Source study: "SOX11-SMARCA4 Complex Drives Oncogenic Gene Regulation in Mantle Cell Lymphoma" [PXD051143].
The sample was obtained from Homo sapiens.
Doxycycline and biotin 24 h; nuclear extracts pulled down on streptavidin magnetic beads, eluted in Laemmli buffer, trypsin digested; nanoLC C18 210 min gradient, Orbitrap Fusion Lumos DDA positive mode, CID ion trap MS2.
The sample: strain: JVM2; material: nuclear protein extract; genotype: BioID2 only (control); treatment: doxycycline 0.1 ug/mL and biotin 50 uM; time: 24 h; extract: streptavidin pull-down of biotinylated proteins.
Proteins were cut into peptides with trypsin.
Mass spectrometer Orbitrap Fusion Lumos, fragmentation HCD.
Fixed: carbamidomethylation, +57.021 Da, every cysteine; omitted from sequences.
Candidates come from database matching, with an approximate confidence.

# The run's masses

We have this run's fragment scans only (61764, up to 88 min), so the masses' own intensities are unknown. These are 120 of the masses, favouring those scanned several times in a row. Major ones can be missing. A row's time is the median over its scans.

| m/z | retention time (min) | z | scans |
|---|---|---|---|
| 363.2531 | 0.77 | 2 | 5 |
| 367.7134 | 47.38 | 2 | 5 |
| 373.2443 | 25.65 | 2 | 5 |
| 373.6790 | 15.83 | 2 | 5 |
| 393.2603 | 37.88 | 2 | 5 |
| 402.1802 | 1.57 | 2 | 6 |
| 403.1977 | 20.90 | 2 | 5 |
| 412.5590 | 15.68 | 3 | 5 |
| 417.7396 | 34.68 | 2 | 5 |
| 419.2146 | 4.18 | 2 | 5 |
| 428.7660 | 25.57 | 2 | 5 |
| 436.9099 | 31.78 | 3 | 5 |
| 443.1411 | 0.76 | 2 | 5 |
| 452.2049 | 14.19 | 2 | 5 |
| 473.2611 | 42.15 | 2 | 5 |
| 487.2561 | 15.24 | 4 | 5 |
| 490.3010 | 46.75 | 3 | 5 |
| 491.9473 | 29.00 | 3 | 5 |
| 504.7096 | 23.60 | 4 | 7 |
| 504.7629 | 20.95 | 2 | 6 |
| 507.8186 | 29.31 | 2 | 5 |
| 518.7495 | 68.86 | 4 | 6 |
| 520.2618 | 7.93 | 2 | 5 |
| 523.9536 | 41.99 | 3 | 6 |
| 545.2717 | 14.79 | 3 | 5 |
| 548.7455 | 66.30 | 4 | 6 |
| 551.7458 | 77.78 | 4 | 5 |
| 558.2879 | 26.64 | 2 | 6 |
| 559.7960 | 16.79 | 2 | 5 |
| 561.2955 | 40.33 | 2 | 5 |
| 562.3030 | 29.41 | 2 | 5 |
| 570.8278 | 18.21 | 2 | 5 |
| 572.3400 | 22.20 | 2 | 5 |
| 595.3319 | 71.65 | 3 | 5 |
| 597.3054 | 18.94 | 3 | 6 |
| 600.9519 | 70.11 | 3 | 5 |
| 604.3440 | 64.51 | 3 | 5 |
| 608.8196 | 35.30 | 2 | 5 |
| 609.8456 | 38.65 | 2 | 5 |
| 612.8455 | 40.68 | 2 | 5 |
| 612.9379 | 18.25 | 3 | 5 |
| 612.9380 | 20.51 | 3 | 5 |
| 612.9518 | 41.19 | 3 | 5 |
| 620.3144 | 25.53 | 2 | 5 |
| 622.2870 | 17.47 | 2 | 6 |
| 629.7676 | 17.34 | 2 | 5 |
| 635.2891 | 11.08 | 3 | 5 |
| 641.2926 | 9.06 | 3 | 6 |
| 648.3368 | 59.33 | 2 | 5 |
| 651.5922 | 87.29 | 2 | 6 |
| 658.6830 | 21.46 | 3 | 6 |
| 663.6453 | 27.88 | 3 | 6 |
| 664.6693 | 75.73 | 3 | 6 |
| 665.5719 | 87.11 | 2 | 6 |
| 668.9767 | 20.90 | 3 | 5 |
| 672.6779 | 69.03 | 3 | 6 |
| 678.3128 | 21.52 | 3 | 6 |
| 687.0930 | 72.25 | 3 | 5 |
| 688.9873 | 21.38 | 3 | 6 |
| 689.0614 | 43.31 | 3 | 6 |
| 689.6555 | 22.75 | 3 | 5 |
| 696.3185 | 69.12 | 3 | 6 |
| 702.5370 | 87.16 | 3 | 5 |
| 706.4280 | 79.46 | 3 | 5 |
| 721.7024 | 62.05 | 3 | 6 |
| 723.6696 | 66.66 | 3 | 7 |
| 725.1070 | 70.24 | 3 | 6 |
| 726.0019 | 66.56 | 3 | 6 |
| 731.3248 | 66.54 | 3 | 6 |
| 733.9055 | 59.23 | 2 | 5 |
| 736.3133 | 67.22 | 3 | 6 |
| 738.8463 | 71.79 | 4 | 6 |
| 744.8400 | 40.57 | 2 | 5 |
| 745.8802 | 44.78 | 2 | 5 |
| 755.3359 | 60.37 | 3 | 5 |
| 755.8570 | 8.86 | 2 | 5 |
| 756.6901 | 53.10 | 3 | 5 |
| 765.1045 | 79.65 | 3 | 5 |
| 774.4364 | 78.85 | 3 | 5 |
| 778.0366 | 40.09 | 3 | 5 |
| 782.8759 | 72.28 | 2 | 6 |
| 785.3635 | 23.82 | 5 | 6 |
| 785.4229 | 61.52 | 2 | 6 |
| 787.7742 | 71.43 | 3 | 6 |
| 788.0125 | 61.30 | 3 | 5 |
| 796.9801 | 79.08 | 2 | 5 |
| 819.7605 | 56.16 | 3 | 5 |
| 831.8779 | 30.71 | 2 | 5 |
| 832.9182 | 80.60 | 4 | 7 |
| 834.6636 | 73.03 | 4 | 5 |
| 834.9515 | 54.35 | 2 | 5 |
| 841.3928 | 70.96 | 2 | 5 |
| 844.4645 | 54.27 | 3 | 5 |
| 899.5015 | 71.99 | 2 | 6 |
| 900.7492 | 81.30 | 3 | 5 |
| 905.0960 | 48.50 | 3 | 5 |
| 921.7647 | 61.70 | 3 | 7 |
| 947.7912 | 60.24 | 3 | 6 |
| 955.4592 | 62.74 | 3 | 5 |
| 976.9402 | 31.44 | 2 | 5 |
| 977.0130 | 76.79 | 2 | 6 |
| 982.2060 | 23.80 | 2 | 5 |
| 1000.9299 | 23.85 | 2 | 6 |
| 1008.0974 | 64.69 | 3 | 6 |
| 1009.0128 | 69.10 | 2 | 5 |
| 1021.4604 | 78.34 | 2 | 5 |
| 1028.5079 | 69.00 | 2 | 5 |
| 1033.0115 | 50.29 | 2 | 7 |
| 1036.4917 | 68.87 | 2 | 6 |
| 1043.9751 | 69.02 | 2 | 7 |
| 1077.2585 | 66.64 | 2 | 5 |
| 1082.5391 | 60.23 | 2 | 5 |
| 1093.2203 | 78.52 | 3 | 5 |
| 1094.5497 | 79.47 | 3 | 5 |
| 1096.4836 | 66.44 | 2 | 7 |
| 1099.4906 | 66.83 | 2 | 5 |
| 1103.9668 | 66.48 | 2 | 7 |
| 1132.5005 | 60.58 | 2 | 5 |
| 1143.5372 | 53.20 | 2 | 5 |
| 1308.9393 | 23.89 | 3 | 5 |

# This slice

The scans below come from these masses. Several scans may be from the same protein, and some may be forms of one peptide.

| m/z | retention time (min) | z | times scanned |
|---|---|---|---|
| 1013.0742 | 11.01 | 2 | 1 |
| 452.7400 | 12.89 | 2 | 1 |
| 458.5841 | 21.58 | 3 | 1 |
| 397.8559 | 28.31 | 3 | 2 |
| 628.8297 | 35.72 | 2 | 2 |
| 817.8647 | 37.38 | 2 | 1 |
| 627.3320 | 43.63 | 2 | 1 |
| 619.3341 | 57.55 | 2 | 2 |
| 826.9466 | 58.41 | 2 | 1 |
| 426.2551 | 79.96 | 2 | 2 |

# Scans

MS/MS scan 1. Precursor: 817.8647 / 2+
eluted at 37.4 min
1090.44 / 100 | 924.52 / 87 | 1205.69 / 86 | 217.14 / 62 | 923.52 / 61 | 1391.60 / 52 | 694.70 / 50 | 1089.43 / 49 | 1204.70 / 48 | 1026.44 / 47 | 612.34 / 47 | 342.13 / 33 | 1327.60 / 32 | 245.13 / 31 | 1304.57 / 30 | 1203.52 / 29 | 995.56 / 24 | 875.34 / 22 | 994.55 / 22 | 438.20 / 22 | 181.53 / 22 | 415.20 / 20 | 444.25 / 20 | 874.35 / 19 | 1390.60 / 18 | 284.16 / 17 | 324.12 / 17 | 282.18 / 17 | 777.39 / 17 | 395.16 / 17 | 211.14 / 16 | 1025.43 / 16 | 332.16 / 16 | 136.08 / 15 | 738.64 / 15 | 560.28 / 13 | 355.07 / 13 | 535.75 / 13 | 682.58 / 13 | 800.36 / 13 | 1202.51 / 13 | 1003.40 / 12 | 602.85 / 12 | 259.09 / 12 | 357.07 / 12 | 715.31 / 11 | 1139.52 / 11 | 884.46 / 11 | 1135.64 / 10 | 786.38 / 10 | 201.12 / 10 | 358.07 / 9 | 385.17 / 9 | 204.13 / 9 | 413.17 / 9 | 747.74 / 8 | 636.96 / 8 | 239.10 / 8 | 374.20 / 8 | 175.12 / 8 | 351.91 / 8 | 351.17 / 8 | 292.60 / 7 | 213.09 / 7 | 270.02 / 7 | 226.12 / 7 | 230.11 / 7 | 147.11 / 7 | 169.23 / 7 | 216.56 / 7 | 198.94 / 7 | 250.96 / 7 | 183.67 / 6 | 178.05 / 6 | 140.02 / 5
Proposed sequence: MLSTLSQCEFSM[Oxidation]GK
Probability: 99%
Annotation:
- 147.11: y1
- 204.13: y2
- 217.14: a2
- 245.13: b2
- 332.16: b3
- 351.17: y3
- 374.20: y4-CH4SO
- 415.20: b4-H2O
- 438.20: y4
- 874.35: y7
- 1025.43: y9-CH4SO
- 1089.43: y9
- 1202.51: y10
- 1390.60: y12

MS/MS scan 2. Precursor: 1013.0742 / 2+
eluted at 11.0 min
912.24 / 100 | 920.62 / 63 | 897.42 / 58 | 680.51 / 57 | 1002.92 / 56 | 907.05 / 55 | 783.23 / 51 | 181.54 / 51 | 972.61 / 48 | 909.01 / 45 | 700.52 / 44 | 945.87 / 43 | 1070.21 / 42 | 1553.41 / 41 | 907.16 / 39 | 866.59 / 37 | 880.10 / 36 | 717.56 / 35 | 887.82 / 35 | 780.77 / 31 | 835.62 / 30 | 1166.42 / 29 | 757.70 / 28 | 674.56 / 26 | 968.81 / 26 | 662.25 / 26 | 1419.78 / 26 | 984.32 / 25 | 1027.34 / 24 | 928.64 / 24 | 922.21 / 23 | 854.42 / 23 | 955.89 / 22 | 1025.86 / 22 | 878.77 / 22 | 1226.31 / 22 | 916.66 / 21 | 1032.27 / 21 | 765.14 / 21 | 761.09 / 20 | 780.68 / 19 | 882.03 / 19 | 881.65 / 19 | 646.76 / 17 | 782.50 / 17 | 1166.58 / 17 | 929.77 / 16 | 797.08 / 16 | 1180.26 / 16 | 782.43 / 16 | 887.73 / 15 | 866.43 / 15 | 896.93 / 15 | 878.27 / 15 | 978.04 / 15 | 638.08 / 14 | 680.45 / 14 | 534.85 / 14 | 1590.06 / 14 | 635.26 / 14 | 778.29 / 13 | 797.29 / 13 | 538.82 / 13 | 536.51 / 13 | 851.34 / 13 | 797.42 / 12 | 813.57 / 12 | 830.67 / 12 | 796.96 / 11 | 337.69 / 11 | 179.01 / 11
Proposed sequence: unassigned

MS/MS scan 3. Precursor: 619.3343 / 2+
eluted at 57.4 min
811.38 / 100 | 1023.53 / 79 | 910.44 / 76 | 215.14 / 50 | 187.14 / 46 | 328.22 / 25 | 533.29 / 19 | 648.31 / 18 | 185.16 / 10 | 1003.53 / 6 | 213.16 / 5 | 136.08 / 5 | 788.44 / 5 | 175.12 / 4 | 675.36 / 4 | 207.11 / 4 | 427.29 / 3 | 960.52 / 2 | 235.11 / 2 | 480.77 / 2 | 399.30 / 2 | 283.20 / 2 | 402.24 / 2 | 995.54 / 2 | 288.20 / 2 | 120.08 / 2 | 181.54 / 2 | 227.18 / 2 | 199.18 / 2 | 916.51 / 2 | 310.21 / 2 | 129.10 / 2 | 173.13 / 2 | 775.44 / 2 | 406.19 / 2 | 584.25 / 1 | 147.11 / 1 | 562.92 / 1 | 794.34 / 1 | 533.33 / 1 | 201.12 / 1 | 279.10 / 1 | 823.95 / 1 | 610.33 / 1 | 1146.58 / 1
Proposed sequence: TLLVYDMNLR
Probability: 99%
Annotation:
- 136.08: immonium Y
- 175.12: y1
- 185.16: LV-CO internal
- 187.14: a2
- 199.18: LL-CO internal
- 213.16: LV internal
- 215.14: b2
- 227.18: LL internal
- 279.10: YD internal
- 288.20: y2
- 310.21: b3-H2O
- 328.22: b3
- 399.30: a4
- 402.24: y3
- 406.19: y6++
- 427.29: b4
- 533.29: y4
- 610.33: precursor-H2O++
- 648.31: y5
- 794.34: y6-NH3
- 811.38: y6
- 910.44: y7
- 1023.53: y8

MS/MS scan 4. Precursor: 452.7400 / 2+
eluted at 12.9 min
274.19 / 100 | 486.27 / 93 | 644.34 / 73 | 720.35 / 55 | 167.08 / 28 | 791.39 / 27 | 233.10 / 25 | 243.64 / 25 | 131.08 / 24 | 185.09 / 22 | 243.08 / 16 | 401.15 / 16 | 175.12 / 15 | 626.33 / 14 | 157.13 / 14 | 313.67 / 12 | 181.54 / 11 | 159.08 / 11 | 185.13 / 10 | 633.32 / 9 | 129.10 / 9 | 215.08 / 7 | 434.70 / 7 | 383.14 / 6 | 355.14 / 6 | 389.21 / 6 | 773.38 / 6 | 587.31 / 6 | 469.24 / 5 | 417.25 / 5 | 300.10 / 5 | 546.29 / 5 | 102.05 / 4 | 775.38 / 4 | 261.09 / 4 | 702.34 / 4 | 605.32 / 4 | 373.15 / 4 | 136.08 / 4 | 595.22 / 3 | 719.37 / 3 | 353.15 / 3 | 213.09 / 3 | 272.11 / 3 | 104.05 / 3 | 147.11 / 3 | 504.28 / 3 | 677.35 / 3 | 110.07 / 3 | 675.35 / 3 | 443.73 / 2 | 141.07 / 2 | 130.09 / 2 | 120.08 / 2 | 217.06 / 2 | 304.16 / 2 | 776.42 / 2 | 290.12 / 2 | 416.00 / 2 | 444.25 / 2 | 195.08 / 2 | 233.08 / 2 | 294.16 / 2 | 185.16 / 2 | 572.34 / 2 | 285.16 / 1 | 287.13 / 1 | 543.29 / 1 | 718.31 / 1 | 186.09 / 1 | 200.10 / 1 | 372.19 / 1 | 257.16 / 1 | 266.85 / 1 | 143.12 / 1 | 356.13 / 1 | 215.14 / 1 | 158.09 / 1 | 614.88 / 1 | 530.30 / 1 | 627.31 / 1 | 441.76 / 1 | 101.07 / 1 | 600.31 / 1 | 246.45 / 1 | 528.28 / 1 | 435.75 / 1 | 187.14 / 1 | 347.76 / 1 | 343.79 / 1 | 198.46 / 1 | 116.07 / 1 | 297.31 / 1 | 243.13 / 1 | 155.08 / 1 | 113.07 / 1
Proposed sequence: LASSELER
Probability: 99%
Annotation:
- 102.05: immonium E
- 157.13: a2
- 158.09: y1-NH3
- 175.12: y1
- 185.13: b2
- 287.13: y2-NH3
- 304.16: y2
- 417.25: y3
- 443.73: precursor-H2O++
- 528.28: y4-H2O
- 546.29: y4
- 633.32: y5
- 702.34: y6-H2O
- 720.35: y6
- 773.38: y7-H2O
- 791.39: y7
Likely interfering peptide: EMGTPDVR [z=2] - b2 261.09, y2 274.19, y3 389.21, y4 486.27, y5 587.31, y6 644.34, y7 775.38

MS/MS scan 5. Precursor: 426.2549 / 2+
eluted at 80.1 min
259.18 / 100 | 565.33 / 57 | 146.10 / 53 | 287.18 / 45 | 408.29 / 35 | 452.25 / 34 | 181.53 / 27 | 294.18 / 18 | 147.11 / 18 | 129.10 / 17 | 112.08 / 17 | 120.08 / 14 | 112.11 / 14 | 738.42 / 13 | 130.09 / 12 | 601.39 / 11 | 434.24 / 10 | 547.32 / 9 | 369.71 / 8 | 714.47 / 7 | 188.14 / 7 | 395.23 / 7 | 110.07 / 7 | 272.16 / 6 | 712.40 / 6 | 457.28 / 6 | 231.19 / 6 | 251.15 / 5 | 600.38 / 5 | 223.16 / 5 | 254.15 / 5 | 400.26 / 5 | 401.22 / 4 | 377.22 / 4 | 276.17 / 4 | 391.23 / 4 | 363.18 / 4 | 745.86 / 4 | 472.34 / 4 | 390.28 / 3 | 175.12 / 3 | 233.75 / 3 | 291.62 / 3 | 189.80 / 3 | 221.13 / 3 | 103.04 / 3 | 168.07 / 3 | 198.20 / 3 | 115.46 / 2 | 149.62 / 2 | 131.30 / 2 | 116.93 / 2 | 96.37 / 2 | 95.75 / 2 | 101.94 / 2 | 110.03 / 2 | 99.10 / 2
Proposed sequence: [Delta:H(2)C(2)]-IFIGTFK
Probability: 75%
Lower-ranked matches: anything else (25%)
Annotation:
- 112.11: a1
- 120.08: immonium F
- 129.10: y1-H2O
- 130.09: y1-NH3
- 147.11: y1
- 254.15: IGT-H2O internal
- 259.18: a2
- 272.16: IGT internal
- 276.17: y2-H2O
- 287.18: b2
- 294.18: y2
- 377.22: y3-H2O
- 395.23: y3
- 400.26: b3
- 434.24: y4-H2O
- 452.25: y4
- 457.28: b4
- 547.32: y5-H2O
- 565.33: y5
- 712.40: y6

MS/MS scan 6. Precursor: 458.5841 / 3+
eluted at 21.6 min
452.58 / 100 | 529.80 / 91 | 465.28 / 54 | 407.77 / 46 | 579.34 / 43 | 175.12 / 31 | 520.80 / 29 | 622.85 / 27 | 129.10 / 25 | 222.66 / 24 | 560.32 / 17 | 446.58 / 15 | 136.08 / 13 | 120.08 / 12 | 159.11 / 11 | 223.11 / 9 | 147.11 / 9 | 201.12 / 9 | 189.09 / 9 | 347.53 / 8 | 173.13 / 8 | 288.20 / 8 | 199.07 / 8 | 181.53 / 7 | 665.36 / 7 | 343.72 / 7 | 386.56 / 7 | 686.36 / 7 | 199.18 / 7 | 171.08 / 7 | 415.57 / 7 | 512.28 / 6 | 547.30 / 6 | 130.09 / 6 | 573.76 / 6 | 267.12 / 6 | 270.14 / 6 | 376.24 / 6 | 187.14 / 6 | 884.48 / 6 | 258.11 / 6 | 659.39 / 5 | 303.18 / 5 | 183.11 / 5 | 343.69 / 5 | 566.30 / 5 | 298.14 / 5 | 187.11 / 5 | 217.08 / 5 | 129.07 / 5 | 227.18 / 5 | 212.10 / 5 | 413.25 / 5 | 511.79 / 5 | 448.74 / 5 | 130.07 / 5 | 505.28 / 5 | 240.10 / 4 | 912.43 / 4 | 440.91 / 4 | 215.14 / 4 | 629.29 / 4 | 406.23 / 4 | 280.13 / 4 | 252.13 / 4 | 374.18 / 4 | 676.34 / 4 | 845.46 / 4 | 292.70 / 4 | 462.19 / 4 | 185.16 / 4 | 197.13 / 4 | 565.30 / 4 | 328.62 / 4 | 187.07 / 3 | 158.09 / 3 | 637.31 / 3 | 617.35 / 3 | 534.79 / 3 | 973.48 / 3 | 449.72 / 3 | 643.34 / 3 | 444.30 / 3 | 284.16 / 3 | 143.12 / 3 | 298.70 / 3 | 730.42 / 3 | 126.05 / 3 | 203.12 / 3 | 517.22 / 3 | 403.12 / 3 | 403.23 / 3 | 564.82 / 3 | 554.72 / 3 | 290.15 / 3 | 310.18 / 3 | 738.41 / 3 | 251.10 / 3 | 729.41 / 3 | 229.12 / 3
Proposed sequence: ESVEDKLELRR
Probability: 99%
Annotation:
- 158.09: y1-NH3
- 159.11: SV-CO internal
- 175.12: y1
- 187.11: SV internal
- 189.09: a2
- 199.07: b2-H2O
- 201.12: VE-CO internal
- 217.08: b2
- 222.66: y3++
- 229.12: VE internal
- 298.14: b3-H2O
- 343.72: y5++
- 386.56: y9+++
- 407.77: y6++
- 415.57: y10+++
- 444.30: y3
- 452.58: precursor-H2O+++
- 465.28: y7++
- 520.80: y8-H2O++
- 529.80: y8++
- 579.34: y9++
- 622.85: y10++
- 912.43: b8-H2O

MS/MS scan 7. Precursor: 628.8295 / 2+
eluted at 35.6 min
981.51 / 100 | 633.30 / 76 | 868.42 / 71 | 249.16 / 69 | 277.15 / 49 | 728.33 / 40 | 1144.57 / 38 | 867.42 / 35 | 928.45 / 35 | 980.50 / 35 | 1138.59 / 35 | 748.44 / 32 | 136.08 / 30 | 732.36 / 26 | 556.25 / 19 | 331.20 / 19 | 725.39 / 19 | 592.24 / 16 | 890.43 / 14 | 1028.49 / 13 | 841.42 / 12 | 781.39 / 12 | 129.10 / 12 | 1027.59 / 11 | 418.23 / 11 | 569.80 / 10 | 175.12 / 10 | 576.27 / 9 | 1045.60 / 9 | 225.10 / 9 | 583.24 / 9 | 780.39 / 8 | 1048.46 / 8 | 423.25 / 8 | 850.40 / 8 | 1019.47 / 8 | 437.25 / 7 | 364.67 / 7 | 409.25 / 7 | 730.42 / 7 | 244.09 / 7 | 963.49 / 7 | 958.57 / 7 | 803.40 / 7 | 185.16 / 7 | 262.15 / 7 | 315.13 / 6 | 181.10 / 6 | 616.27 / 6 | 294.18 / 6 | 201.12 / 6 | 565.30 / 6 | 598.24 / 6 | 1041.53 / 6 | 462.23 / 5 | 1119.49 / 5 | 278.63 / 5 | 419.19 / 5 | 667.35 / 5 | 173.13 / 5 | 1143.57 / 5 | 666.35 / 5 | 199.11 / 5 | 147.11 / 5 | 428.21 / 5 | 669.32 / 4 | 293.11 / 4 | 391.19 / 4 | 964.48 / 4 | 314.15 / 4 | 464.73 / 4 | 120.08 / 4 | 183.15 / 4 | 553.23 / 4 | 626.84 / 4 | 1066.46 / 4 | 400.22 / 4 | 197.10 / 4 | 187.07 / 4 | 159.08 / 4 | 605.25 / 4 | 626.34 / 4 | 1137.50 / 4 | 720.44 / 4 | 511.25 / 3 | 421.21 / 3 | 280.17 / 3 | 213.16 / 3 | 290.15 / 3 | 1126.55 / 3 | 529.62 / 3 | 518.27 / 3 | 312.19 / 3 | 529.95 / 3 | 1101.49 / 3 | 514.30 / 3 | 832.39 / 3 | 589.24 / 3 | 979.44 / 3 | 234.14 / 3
Proposed sequence: IYISNTFSPSK
Probability: 99%
Annotation:
- 120.08: immonium F
- 129.10: y1-H2O
- 136.08: immonium Y
- 147.11: y1
- 234.14: y2
- 249.16: a2
- 277.15: b2
- 331.20: y3
- 400.22: y4-H2O
- 418.23: y4
- 565.30: y5
- 666.35: y6
- 780.39: y7
- 850.40: y8-NH3
- 867.42: y8
- 980.50: y9
- 1143.57: y10
Likely interfering peptide: VISHPTLPISITAHEDR [z=3] - y1 175.12, b2 213.16, y2 290.15, y3 419.19, b4 437.25, y4 556.25, y6 728.33, b7 748.44, y7 841.42, y8 928.45, b9 958.57, y9 1041.53, b10 1045.60, y10 1138.59

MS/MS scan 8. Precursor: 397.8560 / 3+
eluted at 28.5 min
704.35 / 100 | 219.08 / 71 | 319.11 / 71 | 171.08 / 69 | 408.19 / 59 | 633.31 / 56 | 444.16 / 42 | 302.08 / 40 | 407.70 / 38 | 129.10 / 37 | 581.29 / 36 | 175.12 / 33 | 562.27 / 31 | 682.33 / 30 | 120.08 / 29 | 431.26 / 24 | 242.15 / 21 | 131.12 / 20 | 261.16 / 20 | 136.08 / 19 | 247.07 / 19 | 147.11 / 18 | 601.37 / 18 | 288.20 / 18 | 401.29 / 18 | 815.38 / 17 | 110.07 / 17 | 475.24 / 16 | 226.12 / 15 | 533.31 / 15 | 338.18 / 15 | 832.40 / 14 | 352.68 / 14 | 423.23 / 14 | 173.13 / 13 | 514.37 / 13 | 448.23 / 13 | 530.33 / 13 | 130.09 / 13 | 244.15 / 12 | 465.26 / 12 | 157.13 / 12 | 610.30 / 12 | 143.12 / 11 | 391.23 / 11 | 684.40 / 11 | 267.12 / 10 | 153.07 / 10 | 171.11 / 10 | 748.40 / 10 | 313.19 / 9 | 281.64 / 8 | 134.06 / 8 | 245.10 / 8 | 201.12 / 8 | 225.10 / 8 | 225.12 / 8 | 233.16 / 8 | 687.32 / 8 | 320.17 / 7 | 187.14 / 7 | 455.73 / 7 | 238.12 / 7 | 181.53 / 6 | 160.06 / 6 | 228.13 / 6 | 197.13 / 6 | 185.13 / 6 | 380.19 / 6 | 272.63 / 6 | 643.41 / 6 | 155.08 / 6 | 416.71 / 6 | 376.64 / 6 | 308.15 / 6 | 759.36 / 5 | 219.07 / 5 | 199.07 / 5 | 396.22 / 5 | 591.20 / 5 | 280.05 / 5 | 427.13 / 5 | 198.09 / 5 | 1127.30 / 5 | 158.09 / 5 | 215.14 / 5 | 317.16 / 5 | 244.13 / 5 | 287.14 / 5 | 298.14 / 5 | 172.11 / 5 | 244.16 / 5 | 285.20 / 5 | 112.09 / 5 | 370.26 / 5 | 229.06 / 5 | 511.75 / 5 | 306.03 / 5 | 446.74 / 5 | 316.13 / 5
Proposed sequence: DMLQAASHYR
Probability: 99%
Annotation:
- 110.07: immonium H
- 112.09: immonium R-NH3
- 136.08: immonium Y
- 158.09: y1-NH3
- 175.12: y1
- 219.08: a2
- 229.06: b2-H2O
- 238.12: y3++
- 247.07: b2
- 272.63: y4-H2O++
- 281.64: y4++
- 313.19: LQA internal
- 317.16: y5++
- 320.17: y2-H2O
- 338.18: y2
- 352.68: y6++
- 407.70: y7-H2O++
- 408.19: y7-NH3++
- 416.71: y7++
- 475.24: y3
- 562.27: y4
- 633.31: y5
- 687.32: y6-NH3
- 704.35: y6
- 815.38: y7-NH3
- 832.40: y7

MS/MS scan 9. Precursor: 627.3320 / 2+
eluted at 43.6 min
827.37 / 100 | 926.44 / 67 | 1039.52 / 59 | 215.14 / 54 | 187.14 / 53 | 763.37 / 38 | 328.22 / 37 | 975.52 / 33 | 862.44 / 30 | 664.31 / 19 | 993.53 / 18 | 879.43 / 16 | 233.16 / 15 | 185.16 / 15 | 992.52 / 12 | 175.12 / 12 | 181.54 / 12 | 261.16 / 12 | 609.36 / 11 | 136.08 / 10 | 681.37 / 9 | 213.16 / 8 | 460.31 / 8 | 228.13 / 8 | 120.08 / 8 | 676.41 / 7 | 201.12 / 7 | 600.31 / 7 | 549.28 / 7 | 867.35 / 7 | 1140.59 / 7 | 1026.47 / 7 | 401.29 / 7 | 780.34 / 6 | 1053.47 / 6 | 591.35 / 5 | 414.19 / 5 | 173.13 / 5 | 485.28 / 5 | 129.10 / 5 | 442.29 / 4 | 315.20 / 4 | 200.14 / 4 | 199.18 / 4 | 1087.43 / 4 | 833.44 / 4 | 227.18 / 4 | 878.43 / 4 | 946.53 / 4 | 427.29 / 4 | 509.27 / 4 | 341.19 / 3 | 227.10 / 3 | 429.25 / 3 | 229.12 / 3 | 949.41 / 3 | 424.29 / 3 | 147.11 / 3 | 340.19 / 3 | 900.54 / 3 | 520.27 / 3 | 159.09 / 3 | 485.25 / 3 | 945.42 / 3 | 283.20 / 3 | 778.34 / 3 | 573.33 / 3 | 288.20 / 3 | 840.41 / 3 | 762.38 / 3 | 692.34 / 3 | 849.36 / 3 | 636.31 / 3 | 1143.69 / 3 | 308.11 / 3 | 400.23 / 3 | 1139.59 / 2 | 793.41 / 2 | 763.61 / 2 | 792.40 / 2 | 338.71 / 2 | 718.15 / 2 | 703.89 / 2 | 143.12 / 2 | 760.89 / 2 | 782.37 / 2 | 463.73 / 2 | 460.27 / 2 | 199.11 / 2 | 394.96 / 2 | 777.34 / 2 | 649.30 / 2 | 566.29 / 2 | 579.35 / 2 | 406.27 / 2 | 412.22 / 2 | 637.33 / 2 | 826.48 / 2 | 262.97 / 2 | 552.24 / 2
Against scan 3, the neutral mass is about 16.00 Da heavier. The peaks in common include scan 3's b2, b3, b4, y1 and y2. Shifted by that mass, divided by the ion's charge: scan 3's y4 to 549.28, y5 to 664.31, y6 to 827.37, y6++ to 414.19, y7 to 926.44.
Proposed sequence: TLLVYDM[Oxidation]NLR
Probability: 99%
Annotation:
- 136.08: immonium Y
- 175.12: y1
- 185.16: LV-CO internal
- 187.14: a2
- 199.18: LL-CO internal
- 200.14: NL-CO internal
- 213.16: LV internal
- 215.14: b2
- 227.18: LL internal
- 228.13: NL internal
- 288.20: y2
- 328.22: b3
- 414.19: y6++
- 427.29: b4
- 463.73: y7++
- 485.28: y4-CH4SO
- 520.27: y8++
- 549.28: y4
- 600.31: y5-CH4SO
- 664.31: y5
- 763.37: y6-CH4SO
- 827.37: y6
- 862.44: y7-CH4SO
- 926.44: y7
- 975.52: y8-CH4SO
- 1039.52: y8

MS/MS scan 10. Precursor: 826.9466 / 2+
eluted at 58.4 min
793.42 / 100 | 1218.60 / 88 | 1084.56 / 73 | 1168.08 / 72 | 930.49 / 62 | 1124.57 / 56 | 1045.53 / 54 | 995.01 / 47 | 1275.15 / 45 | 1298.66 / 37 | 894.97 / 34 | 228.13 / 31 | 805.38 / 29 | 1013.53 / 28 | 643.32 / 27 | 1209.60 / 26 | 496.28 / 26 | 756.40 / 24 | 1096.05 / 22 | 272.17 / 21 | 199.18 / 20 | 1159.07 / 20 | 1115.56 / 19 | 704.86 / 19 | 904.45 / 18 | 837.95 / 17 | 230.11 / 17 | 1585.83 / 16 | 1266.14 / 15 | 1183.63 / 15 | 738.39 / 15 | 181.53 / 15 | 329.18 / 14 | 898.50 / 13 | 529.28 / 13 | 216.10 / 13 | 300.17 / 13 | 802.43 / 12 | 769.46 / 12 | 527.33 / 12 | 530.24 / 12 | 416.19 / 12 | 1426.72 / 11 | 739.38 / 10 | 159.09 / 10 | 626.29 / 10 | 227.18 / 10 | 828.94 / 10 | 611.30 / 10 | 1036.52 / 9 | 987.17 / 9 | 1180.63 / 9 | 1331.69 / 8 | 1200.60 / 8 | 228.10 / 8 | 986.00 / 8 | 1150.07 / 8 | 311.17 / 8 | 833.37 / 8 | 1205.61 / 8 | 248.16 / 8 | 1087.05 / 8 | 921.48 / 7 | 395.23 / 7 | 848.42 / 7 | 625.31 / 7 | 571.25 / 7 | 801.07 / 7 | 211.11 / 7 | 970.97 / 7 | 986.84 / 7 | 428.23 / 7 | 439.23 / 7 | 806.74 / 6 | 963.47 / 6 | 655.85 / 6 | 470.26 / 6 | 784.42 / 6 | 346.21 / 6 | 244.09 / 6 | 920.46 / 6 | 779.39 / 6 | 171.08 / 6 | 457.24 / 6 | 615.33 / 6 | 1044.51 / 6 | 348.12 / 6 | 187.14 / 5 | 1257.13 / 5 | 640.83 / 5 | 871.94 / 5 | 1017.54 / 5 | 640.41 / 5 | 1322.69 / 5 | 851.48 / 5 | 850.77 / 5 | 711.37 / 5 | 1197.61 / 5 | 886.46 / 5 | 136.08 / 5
Proposed sequence: ILQDVADEEIAALPR
Probability: 99%
Annotation:
- 199.18: a2
- 227.18: b2
- 272.17: y2
- 470.26: b4
- 527.33: y5
- 640.41: y6
- 640.83: y12-H2O++
- 704.86: y13-H2O++
- 769.46: y7
- 898.50: y8
- 1013.53: y9
- 1084.56: y10
- 1183.63: y11
- 1298.66: y12
- 1426.72: y13

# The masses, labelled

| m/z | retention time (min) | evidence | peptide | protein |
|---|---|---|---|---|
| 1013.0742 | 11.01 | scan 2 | no label | - |
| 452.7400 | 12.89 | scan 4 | LASSELER | JUNB |
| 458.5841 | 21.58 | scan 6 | ESVEDKLELRR | THOC7 |
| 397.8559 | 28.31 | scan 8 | DMLQAASHYR | NUP133 |
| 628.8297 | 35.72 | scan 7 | IYISNTFSPSK | SMARCD2 |
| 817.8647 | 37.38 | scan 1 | MLSTLSQCEFSM[Oxidation]GK | THOC7 |
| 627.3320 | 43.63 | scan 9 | TLLVYDM[Oxidation]NLR | THOC7 |
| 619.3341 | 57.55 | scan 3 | TLLVYDMNLR | THOC7 |
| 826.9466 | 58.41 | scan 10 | ILQDVADEEIAALPR | MRPS14 |
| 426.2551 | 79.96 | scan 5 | [Delta:H(2)C(2)]-IFIGTFK (uncertain) | SNRPB (or a close relative), if the peptide is right |

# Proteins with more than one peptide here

- Scans 1, 3, 6 and 9: 3 peptides of THO complex subunit 7 (THOC7, Q6I9Y2). These scans cover residues 53-76 and 154-164 of its 204 residues.